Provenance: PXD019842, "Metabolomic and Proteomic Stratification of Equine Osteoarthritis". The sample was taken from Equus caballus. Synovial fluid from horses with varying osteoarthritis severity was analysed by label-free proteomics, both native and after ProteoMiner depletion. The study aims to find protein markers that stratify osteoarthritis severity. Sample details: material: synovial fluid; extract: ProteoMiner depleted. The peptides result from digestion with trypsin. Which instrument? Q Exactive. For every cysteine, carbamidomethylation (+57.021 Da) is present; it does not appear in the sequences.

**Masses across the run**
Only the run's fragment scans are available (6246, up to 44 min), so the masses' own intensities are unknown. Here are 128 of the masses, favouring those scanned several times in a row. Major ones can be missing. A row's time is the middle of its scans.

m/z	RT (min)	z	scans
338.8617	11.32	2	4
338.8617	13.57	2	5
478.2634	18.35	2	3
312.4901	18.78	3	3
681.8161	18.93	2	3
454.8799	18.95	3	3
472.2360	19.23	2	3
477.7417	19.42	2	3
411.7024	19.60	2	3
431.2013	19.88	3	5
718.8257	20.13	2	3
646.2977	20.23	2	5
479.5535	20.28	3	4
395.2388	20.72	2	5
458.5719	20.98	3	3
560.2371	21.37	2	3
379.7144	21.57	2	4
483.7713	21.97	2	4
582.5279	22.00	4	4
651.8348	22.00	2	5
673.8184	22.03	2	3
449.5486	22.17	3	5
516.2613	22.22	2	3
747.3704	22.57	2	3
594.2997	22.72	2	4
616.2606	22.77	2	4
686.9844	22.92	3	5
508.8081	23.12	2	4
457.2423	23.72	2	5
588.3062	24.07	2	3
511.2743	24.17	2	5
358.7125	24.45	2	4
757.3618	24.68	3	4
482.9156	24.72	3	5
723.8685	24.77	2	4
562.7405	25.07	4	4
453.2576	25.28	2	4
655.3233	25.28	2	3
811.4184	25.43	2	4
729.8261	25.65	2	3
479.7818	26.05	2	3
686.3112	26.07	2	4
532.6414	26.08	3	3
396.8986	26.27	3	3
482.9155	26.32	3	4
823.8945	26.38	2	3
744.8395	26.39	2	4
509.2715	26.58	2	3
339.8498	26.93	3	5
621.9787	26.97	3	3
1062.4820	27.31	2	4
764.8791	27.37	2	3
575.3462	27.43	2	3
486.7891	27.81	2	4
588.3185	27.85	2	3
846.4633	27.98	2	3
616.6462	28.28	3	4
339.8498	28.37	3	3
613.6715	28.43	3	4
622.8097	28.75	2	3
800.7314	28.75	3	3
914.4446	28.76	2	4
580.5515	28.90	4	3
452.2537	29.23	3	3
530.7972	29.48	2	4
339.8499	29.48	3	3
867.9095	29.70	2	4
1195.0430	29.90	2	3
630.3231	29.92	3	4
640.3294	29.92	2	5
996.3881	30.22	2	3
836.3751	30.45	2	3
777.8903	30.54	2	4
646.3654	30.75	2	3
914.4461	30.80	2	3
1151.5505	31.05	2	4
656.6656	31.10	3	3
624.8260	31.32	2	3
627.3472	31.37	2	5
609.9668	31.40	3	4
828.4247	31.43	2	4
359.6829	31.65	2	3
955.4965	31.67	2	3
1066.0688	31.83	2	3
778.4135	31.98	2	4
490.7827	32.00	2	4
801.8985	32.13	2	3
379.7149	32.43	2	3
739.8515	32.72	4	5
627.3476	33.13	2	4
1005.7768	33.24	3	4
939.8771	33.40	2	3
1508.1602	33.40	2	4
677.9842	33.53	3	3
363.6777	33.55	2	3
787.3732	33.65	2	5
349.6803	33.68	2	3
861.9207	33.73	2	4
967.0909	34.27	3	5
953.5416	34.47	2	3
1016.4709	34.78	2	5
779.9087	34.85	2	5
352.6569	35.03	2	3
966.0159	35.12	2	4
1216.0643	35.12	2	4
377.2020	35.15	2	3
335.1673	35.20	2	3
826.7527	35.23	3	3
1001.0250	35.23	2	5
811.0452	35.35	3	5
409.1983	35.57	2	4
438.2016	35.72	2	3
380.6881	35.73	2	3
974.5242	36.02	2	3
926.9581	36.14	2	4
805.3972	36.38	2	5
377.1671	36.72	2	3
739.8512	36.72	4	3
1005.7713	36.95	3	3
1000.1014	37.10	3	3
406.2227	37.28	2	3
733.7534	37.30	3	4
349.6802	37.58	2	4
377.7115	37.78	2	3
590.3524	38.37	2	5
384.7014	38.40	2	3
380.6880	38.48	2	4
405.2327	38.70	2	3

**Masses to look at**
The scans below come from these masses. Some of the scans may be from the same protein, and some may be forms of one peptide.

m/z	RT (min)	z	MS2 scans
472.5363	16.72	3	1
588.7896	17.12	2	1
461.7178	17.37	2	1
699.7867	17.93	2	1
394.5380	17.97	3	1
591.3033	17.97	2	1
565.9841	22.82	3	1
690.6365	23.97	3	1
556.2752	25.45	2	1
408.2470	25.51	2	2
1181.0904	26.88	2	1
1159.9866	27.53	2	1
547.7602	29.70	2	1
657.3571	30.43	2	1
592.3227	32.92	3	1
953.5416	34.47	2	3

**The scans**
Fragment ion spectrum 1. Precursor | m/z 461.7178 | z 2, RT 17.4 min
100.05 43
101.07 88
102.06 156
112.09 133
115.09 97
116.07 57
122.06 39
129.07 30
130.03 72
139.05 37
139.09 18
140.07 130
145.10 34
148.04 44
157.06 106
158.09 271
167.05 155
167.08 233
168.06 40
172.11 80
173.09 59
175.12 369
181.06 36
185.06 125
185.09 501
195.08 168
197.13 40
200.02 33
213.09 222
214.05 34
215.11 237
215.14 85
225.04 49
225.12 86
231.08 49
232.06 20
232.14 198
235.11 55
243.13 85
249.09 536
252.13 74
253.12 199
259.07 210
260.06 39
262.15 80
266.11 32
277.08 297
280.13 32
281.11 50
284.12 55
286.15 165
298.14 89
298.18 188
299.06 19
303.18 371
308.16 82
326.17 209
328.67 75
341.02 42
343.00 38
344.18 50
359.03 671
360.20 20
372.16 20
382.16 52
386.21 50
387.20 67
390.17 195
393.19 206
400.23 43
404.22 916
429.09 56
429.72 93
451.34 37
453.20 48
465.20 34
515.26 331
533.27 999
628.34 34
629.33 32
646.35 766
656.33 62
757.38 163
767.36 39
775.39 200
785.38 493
Putative peptide: M(ox)ELETAGR, probability 0.99
Fragment annotation: 101.07 = internal AG-CO, 102.06 = Imm-E, 112.09 = Imm-R-NH3, 129.07 = internal AG, 145.10 = internal TA-CO, 158.09 = y1-NH3, 173.09 = internal TA, 175.12 = y1, 213.09 = b2-CH4SO, 215.11 = y2-NH3, 215.14 = internal EL-CO, 225.12 = internal EL-H2O, 232.14 = y2, 243.13 = internal EL, 249.09 = a2, 259.07 = b2-H2O, 277.08 = b2, 286.15 = y3-NH3, 303.18 = y3, 326.17 = b3-CH4SO, 344.18 = internal LET, 372.16 = b3-H2O, 386.21 = y4-H2O, 387.20 = y4-NH3, 390.17 = b3, 404.22 = y4, 429.72 = p-CH4SO++, 453.20 = p-NH3++, 515.26 = y5-H2O, 533.27 = y5, 628.34 = y6-H2O, 629.33 = y6-NH3, 646.35 = y6, 757.38 = y7-H2O, 775.39 = y7

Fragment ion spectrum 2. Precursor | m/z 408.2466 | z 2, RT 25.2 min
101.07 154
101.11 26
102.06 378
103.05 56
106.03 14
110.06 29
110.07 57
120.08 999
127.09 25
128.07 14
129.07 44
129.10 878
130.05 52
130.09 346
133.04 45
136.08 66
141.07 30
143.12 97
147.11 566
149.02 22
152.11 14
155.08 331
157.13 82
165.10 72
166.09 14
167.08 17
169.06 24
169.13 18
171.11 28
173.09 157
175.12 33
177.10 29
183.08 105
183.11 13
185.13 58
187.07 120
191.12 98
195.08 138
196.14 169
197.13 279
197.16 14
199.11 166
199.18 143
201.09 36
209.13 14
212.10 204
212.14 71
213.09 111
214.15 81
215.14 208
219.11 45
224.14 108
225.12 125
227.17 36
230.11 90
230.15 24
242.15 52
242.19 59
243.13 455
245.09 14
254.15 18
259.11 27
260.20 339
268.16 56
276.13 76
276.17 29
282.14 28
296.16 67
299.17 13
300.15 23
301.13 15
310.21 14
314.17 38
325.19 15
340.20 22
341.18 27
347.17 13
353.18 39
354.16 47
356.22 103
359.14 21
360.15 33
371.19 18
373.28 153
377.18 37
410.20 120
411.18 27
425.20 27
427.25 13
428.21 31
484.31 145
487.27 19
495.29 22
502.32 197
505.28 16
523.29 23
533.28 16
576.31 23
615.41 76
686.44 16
Putative peptide: EALELLK, probability 0.95
Fragment annotation: 101.11 = Imm-K, 102.06 = a1, 129.10 = y1-H2O, 130.09 = y1-NH3, 147.11 = y1, 173.09 = a2, 183.08 = b2-H2O, 201.09 = b2, 242.19 = y2-H2O, 260.20 = y2, 296.16 = b3-H2O, 314.17 = b3, 356.22 = internal LEL, 373.28 = y3, 425.20 = b4-H2O, 427.25 = internal ALEL, 484.31 = y4-H2O, 502.32 = y4, 615.41 = y5, 686.44 = y6

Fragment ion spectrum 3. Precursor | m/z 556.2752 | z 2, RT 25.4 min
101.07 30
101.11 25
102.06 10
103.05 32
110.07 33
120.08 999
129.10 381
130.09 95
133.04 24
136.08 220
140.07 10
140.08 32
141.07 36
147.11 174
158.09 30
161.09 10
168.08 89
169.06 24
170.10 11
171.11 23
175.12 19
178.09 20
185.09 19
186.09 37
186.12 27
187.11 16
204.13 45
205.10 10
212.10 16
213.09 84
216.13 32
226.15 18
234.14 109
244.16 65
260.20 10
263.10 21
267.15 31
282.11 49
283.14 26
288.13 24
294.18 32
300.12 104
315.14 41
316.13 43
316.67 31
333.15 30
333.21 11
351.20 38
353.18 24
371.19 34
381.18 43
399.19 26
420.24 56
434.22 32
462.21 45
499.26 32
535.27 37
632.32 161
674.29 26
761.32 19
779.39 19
Putative peptide: QGFFPDSVSK, probability 0.99
Fragment annotation: 101.07 = a1, 101.11 = Imm-K, 120.08 = Imm-F, 129.10 = y1-H2O, 130.09 = y1-NH3, 147.11 = y1, 158.09 = a2, 168.08 = b2-H2O, 169.06 = b2-NH3, 185.09 = internal PD-CO, 186.09 = b2, 187.11 = internal SV, 205.10 = internal GF, 213.09 = internal PD, 216.13 = y2-H2O, 234.14 = y2, 282.11 = internal PDS-H2O, 300.12 = internal PDS, 315.14 = b3-H2O, 316.13 = b3-NH3, 316.67 = y6++, 333.15 = b3, 333.21 = y3, 399.19 = internal PDSV, 420.24 = y4, 462.21 = b4-H2O, 535.27 = y5, 632.32 = y6, 674.29 = b6-H2O, 761.32 = b7-H2O, 779.39 = y7

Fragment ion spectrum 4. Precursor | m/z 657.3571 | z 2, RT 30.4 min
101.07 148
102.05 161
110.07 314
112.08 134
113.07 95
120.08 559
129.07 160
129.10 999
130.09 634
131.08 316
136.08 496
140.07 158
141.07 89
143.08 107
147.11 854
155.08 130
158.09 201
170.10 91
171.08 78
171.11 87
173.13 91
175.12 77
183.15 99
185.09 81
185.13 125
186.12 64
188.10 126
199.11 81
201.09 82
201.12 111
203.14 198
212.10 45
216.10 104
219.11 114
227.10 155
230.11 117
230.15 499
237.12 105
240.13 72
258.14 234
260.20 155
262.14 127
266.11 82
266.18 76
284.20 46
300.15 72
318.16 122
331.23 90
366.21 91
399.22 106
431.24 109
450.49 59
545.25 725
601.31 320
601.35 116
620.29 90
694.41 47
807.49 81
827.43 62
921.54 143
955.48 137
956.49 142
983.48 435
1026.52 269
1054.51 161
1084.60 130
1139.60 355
Putative peptide: GATYNIIVEALK plus a sodium ion in place of a proton (+21.982 Da), site not determined, probability 0.90
Fragment annotation: 101.07 = a2, 129.07 = b2, 129.10 = y1-H2O, 130.09 = y1-NH3, 136.08 = Imm-Y, 147.11 = y1, 212.10 = b3-H2O, 230.11 = b3, 260.20 = y2, 331.23 = y3, 694.41 = y6, 807.49 = y7, 921.54 = y8, 955.48 = a9, 956.49 = a9 iso1, 983.48 = b9, 1026.52 = a10, 1054.51 = b10, 1084.60 = y9

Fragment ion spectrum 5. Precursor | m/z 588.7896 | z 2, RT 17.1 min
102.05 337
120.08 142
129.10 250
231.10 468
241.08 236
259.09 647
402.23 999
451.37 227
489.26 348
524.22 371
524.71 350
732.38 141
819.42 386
Putative peptide: EEVSGSVSPGTK, probability 0.90
Fragment annotation: 102.05 = a1, 129.10 = y1-H2O, 231.10 = a2, 241.08 = b2-H2O, 259.09 = b2, 402.23 = y4, 489.26 = y5, 732.38 = y8, 819.42 = y9

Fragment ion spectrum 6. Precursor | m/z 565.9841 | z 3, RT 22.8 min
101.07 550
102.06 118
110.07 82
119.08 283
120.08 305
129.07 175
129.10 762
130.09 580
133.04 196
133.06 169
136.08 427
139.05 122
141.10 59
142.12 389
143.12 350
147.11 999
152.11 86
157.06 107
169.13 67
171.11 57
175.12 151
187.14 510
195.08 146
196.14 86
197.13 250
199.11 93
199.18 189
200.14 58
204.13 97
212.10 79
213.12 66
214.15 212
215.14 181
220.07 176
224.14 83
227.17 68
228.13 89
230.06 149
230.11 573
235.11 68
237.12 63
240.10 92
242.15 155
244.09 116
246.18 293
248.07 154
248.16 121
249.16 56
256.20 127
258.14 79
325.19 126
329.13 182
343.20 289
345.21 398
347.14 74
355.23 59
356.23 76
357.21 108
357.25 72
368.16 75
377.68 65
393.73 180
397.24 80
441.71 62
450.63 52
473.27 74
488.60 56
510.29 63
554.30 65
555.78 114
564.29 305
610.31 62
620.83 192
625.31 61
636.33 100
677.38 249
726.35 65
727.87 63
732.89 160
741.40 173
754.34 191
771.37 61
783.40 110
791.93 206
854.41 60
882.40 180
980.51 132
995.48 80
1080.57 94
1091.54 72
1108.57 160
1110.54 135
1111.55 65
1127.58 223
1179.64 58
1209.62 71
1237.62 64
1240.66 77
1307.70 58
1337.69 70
Putative peptide: ITQLLPREQNEQVK, probability 0.99
Fragment annotation: 101.07 = Imm-Q, 102.06 = Imm-E, 129.10 = y1-H2O, 130.09 = y1-NH3, 147.11 = y1, 187.14 = a2, 197.13 = b2-H2O, 215.14 = b2, 246.18 = y2, 325.19 = b3-H2O, 343.20 = b3, 355.23 = internal QLL, 356.23 = y3-H2O, 357.21 = y3-NH3, 555.78 = y9-NH3++, 564.29 = y9++, 620.83 = y10++, 625.31 = internal PREQN, 677.38 = y11++, 732.89 = y12-NH3++, 741.40 = y12++, 754.34 = internal PREQNE, 791.93 = y13++, 1127.58 = y9, 1240.66 = y10
Further peaks fit a co-eluting peptide: CSVFYGAPTK (2+, m/z 565.27): 248.07 = b2, 248.16 = y2, 345.21 = y3, 347.14 = b3, 473.27 = y5, 636.33 = y6, 783.40 = y7

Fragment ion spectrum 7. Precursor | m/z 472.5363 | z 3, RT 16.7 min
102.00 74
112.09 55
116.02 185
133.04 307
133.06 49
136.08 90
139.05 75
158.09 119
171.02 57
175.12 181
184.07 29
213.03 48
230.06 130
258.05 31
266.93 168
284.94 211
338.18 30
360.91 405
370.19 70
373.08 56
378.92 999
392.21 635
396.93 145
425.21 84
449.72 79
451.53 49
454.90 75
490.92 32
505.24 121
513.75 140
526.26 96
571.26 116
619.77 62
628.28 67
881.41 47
Putative peptide: CNDQDTRTSYR, probability 0.99
Fragment annotation: 112.09 = Imm-R-NH3, 133.04 = a1, 136.08 = Imm-Y, 158.09 = y1-NH3, 175.12 = y1, 258.05 = b2-NH3, 338.18 = y2, 373.08 = b3-NH3, 392.21 = y6++, 425.21 = y3, 449.72 = y7++, 505.24 = y8-NH3++, 513.75 = y8++, 526.26 = y4, 571.26 = y9++, 619.77 = y10-NH3++, 628.28 = y10++, 881.41 = y7-NH3

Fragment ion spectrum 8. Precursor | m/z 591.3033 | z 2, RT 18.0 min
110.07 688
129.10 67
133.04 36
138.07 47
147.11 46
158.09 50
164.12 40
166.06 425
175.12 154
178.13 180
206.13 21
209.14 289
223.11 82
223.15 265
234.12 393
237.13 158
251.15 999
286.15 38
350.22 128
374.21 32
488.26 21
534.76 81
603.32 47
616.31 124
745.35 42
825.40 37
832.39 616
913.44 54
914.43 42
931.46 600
Putative peptide: LHVSEQNAQR, probability 0.99
Fragment annotation: 110.07 = Imm-H, 158.09 = y1-NH3, 175.12 = y1, 209.14 = internal HV-CO, 223.15 = a2, 237.13 = internal HV, 251.15 = b2, 286.15 = y2-NH3, 350.22 = b3, 374.21 = y3, 488.26 = y4, 534.76 = y9++, 616.31 = y5, 745.35 = y6, 832.39 = y7, 913.44 = y8-H2O, 914.43 = y8-NH3, 931.46 = y8

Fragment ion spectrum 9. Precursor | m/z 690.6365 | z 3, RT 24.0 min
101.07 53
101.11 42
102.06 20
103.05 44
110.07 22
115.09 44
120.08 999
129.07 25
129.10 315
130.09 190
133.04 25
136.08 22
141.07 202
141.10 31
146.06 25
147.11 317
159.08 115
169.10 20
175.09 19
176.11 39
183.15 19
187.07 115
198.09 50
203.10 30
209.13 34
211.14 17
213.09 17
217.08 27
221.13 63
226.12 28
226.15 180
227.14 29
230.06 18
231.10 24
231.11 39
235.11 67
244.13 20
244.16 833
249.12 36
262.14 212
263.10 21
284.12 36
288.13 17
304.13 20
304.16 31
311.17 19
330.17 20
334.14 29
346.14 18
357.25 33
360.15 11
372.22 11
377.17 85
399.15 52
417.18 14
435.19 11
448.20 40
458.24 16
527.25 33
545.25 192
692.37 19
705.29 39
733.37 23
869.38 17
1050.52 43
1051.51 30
Putative peptide: unassigned

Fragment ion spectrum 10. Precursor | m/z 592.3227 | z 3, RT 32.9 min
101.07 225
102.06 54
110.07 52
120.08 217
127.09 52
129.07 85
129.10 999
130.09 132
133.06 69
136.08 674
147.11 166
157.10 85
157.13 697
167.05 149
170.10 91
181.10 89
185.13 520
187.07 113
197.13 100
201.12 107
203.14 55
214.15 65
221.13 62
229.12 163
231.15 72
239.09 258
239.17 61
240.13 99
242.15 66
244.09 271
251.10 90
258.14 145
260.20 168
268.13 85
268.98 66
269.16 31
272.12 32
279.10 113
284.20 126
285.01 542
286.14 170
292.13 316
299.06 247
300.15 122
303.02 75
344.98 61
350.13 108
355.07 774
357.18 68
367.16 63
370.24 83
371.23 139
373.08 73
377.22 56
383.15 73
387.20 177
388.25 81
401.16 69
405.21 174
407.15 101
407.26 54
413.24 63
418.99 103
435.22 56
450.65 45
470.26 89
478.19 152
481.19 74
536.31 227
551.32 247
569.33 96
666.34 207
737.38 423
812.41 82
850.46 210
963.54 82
Putative peptide: ALVEGVDQLLADYQIK, probability 0.99
Fragment annotation: 101.07 = Imm-Q, 102.06 = Imm-E, 129.10 = y1-H2O, 130.09 = y1-NH3, 136.08 = Imm-Y, 147.11 = y1, 157.13 = a2, 185.13 = b2, 260.20 = y2, 268.13 = internal VEG-H2O, 272.12 = internal GVD, 284.20 = b3, 286.14 = internal VEG, 300.15 = internal LAD, 350.13 = internal ADY, 357.18 = internal DQL, 370.24 = y3-H2O, 371.23 = y3-NH3, 388.25 = y3, 401.16 = internal EGVD, 405.21 = internal YQI, 407.15 = internal DYQ, 413.24 = b4, 470.26 = b5, 478.19 = internal ADYQ, 551.32 = y4, 569.33 = b6, 666.34 = y5, 737.38 = y6, 812.41 = b8, 850.46 = y7, 963.54 = y8

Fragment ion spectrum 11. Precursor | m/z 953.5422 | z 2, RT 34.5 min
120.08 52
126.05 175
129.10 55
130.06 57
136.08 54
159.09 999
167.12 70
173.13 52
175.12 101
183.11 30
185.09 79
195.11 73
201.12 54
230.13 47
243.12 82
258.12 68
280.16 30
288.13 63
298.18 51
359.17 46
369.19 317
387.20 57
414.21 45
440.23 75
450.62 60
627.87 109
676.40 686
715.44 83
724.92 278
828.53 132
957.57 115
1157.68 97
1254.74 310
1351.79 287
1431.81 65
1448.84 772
Putative peptide: VTWAPPPSIELTNLLVR, probability 0.99
Fragment annotation: 159.09 = Imm-W, 167.12 = internal PP-CO, 173.13 = a2, 175.12 = y1, 183.11 = b2-H2O, 185.09 = internal PS, 195.11 = internal PP, 201.12 = b2, 230.13 = internal WA-CO, 258.12 = internal WA, 280.16 = internal PSI-H2O, 288.13 = internal TW, 298.18 = internal PSI, 359.17 = internal TWA, 369.19 = b3-H2O, 387.20 = b3, 440.23 = b4-H2O, 627.87 = y11++, 676.40 = y12++, 715.44 = y6, 724.92 = y13++, 828.53 = y7, 957.57 = y8, 1157.68 = y10, 1254.74 = y11, 1351.79 = y12, 1431.81 = y13-NH3, 1448.84 = y13

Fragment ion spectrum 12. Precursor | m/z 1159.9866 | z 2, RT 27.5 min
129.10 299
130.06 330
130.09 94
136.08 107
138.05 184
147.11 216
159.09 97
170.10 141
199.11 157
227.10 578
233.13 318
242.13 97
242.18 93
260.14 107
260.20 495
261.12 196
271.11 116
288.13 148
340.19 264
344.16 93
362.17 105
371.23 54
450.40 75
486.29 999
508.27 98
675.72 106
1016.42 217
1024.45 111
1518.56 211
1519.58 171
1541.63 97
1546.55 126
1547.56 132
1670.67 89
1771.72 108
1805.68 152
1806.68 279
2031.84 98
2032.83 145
Putative peptide: WTPYTECEEVCCPVPELK + a sodium ion in place of a proton (+21.982 Da) (site open), probability 0.40; alternatively something unlisted, probability 0.60
Fragment annotation: 129.10 = y1-H2O, 130.09 = y1-NH3, 136.08 = Imm-Y, 147.11 = y1, 159.09 = Imm-W, 242.18 = y2-H2O, 260.14 = a2, 260.20 = y2, 288.13 = b2, 344.16 = internal TPY-H2O, 362.17 = internal TPY, 508.27 = y4, 1016.42 = y16++, 1024.45 = y8, 1541.63 = y12, 1670.67 = y13, 1771.72 = y14, 2031.84 = y16, 2032.83 = y16 iso1

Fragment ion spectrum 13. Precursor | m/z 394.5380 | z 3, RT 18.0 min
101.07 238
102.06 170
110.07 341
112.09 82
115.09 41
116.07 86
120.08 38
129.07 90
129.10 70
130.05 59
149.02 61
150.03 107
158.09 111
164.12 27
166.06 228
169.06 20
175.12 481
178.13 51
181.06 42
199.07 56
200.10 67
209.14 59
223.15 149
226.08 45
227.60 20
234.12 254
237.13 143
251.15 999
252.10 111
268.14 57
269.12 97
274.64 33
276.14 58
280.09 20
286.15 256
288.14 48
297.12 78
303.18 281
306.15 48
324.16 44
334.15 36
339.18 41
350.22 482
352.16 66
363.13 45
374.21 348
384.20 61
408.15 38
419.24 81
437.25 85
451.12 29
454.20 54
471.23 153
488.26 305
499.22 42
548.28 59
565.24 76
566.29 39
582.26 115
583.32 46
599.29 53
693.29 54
Same neutral mass as scan 8, in a different charge state and at about the same time. Recurring here: scan 8's b2, b3, y1, y3 and y4.
Putative peptide: LHVSEQNAQR, probability 0.99
Fragment annotation: 101.07 = Imm-Q, 102.06 = Imm-E, 110.07 = Imm-H, 112.09 = Imm-R-NH3, 158.09 = y1-NH3, 175.12 = y1, 200.10 = internal AQ, 209.14 = internal HV-CO, 223.15 = a2, 237.13 = internal HV, 251.15 = b2, 274.64 = b5-H2O++, 286.15 = y2-NH3, 303.18 = y2, 306.15 = internal HVS-H2O, 324.16 = internal HVS, 350.22 = b3, 374.21 = y3, 419.24 = b4-H2O, 437.25 = b4, 471.23 = y4-NH3, 488.26 = y4, 548.28 = b5-H2O, 566.29 = b5, 599.29 = y5-NH3

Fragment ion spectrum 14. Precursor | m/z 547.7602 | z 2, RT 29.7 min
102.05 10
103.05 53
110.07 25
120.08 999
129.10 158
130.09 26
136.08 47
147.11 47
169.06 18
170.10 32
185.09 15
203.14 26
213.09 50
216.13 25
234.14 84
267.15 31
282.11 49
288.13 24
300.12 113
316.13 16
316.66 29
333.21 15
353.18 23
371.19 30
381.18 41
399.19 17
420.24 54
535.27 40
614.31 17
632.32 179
Compared with scan 3, the neutral mass is about 17.03 Da lighter. Shared peaks include that scan's y1, y2, y3, y4, y5, y6 and y6++. Shifted by that mass: that scan's b2 to 169.06, b3 to 316.13.
Putative peptide: (pyro)-QGFFPDSVSK, probability 0.99
Fragment annotation: 120.08 = Imm-F, 129.10 = y1-H2O, 130.09 = y1-NH3, 147.11 = y1, 169.06 = b2, 185.09 = internal PD-CO, 213.09 = internal PD, 216.13 = y2-H2O, 234.14 = y2, 282.11 = internal PDS-H2O, 288.13 = a3, 300.12 = internal PDS, 316.13 = b3, 316.66 = y6++, 333.21 = y3, 399.19 = internal PDSV, 420.24 = y4, 535.27 = y5, 614.31 = y6-H2O, 632.32 = y6

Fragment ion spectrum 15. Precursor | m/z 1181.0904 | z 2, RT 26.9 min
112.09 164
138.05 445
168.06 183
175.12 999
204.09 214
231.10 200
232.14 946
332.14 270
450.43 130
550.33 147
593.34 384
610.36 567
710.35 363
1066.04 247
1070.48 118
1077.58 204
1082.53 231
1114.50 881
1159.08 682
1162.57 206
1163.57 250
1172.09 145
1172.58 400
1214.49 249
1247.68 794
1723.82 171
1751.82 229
Putative peptide: TETITGFQVDAVPANGQPPIQR and a sodium ion in place of a proton (+21.982 Da), position not fixed by the fragments, probability 0.40; alternatively something unlisted, probability 0.60
Fragment annotation: 112.09 = Imm-R-NH3, 175.12 = y1, 231.10 = b2, 332.14 = b3, 593.34 = y5-NH3, 610.36 = y5, 1066.04 = y20++, 1077.58 = y10, 1114.50 = b10, 1172.09 = p-H2O++, 1172.58 = p-NH3++, 1247.68 = y12, 1723.82 = a17, 1751.82 = b17

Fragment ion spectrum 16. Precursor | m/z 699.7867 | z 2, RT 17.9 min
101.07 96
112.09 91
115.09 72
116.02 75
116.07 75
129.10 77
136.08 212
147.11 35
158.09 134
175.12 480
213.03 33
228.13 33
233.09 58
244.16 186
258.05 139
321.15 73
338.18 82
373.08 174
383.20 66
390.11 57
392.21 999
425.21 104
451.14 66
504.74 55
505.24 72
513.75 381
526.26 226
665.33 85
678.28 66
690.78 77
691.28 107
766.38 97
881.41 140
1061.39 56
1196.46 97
Relative to scan 7, this peptide measures about 17.03 Da lighter. The peaks in common include that scan's y1, y2, y3, y4, y6++ and y8++.
Putative peptide: CN(-nh3)DQDTRTSYR, probability 0.50; alternatively CNDQ(-nh3)DTRTSYR, probability 0.20; alternatively something unlisted, probability 0.30
Positional isomers that this scan does not fully resolve.
Fragment annotation for the leading candidate: 101.07 = Imm-Q, 112.09 = Imm-R-NH3, 136.08 = Imm-Y, 158.09 = y1-NH3, 175.12 = y1, 258.05 = b2, 321.15 = y2-NH3, 338.18 = y2, 373.08 = b3, 383.20 = y6-H2O++, 392.21 = y6++, 425.21 = y3, 504.74 = y8-H2O++, 505.24 = y8-NH3++, 513.75 = y8++, 526.26 = y4, 665.33 = y5-NH3, 690.78 = p-H2O++, 691.28 = p-NH3++, 766.38 = y6-NH3, 881.41 = y7-NH3, 1061.39 = b9

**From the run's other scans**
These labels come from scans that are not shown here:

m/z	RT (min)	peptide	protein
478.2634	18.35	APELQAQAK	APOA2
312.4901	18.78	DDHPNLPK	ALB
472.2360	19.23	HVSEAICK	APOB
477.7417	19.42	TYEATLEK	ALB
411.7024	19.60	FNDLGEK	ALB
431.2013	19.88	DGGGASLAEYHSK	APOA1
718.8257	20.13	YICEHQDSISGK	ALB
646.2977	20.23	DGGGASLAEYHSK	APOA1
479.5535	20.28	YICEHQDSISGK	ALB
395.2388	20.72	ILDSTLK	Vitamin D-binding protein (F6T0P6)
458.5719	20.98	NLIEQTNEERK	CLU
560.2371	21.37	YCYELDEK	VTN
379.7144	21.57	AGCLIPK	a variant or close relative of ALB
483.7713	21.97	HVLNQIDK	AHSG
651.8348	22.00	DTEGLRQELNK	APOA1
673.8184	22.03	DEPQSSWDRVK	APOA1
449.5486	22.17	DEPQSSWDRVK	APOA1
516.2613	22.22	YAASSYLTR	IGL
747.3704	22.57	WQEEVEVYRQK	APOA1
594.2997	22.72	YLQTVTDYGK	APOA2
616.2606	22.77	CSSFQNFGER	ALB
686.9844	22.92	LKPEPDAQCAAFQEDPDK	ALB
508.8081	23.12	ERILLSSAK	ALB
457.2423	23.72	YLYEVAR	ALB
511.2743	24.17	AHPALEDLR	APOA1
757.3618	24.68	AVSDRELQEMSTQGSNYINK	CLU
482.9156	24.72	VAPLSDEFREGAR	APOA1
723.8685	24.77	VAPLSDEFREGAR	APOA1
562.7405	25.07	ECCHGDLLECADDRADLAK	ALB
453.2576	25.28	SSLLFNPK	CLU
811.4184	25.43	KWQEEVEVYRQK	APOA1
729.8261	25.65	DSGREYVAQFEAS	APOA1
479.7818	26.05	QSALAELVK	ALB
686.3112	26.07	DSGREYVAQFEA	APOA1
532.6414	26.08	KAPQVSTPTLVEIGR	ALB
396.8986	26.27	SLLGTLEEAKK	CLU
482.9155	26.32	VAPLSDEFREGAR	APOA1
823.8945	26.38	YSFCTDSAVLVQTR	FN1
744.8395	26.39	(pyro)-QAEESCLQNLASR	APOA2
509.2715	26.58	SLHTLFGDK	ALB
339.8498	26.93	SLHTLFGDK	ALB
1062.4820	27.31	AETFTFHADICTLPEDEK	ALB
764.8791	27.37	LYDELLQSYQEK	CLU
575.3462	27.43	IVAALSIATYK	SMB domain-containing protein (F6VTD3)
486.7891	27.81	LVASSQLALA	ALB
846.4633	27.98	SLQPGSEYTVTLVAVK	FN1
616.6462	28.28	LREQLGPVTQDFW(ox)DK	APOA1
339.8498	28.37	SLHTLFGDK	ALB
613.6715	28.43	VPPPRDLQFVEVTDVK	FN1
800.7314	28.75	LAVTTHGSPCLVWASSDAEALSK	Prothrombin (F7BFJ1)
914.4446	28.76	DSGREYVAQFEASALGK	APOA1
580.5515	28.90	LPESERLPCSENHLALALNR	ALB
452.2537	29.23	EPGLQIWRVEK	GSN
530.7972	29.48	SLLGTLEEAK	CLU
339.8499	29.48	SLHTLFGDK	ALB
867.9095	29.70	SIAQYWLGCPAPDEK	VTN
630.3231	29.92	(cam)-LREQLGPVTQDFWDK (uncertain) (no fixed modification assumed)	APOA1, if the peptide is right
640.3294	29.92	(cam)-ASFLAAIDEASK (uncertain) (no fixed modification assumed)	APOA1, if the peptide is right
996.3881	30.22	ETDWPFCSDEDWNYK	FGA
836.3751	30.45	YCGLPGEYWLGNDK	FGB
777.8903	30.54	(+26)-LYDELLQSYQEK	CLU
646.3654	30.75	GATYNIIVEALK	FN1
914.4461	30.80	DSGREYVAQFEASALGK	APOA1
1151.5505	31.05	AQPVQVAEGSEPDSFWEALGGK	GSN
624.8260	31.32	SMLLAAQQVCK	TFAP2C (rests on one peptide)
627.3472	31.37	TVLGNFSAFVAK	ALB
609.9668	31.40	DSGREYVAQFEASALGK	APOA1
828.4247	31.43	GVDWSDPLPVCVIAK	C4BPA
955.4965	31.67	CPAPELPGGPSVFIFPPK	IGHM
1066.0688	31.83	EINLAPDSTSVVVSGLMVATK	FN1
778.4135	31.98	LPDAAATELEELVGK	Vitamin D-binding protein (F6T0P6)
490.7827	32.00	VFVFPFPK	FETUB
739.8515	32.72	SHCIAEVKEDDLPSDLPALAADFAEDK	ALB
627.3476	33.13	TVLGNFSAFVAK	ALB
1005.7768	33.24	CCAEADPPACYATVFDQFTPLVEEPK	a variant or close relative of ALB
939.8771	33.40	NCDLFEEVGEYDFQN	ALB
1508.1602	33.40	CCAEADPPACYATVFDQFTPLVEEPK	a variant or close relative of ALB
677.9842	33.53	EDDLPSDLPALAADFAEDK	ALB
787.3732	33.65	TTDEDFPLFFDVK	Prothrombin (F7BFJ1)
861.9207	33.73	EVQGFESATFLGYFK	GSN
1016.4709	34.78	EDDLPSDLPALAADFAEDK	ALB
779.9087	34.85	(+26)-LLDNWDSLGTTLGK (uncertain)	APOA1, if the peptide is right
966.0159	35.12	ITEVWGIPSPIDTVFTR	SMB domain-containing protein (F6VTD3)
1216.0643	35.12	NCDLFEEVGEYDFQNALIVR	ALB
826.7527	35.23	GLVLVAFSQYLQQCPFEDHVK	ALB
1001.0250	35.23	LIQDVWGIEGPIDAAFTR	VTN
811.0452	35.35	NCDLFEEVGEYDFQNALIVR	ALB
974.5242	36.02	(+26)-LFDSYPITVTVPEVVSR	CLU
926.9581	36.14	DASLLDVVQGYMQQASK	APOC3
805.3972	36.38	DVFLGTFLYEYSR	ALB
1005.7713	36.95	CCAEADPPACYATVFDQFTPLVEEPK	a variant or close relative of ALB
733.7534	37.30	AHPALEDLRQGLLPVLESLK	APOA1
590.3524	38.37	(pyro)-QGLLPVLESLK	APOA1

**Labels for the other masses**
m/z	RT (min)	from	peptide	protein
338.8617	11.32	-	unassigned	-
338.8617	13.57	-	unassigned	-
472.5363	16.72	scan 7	CNDQDTRTSYR	FN1
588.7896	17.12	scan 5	EEVSGSVSPGTK	FGA
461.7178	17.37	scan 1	M(ox)ELETAGR	FGA
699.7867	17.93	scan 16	CN(-nh3)DQDTRTSYR (uncertain)	FN1, if the peptide is right
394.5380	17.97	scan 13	LHVSEQNAQR	APOB
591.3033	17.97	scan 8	LHVSEQNAQR	APOB
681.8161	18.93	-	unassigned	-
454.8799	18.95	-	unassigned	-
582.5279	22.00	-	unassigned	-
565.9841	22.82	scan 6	ITQLLPREQNEQVK	APOB
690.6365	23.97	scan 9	unassigned	-
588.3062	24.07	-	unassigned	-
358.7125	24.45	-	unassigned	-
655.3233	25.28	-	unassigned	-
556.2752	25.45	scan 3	QGFFPDSVSK	APOB
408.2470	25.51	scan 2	EALELLK	ENO1
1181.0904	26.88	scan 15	TETITGFQVDAVPANGQPPIQR and a sodium ion in place of a proton (+21.982 Da), position not fixed by the fragments (only a guess)	FN1, if the peptide is right
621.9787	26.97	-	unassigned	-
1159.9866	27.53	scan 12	WTPYTECEEVCCPVPELK with a sodium ion in place of a proton (+21.982 Da) (unlocalised) (only a guess)	C4BPA, if the peptide is right
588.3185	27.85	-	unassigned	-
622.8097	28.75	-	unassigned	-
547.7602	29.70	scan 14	(pyro)-QGFFPDSVSK	APOB
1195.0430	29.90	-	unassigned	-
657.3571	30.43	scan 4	GATYNIIVEALK plus a sodium ion in place of a proton (+21.982 Da), site not determined	FN1
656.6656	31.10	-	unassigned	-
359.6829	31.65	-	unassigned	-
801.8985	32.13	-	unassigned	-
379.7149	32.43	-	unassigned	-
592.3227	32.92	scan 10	ALVEGVDQLLADYQIK	Complement C5 (A0A9L0RMF3)
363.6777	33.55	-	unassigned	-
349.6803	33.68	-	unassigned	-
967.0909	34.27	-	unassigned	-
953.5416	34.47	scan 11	VTWAPPPSIELTNLLVR	FN1
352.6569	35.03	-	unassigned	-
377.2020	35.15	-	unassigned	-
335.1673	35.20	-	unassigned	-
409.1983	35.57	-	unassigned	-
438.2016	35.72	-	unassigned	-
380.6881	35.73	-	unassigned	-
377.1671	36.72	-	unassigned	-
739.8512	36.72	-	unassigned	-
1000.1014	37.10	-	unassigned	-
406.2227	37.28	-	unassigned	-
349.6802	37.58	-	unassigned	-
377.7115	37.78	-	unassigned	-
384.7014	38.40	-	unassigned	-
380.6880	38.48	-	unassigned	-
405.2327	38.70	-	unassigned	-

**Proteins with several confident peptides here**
- Scans 1 and 5: 2 peptides of Fibrinogen alpha chain (FGA, A0A3Q2HTG2). These scans cover residues 256-263 and 520-531 of its 733 residues.
- Scans 3, 6, 8, 13 and 14: 3 peptides of Apolipoprotein B (APOB, A0A3Q2HRX3). These scans cover residues 330-339, 572-585 and 703-712 of its 4562 residues.
- Scans 4, 7 and 11: 3 peptides of Fibronectin (FN1, Q28377). These scans cover residues 231-241, 1376-1392 and 2256-2267 of its 2477 residues. Scans 15 and 16 may belong here too.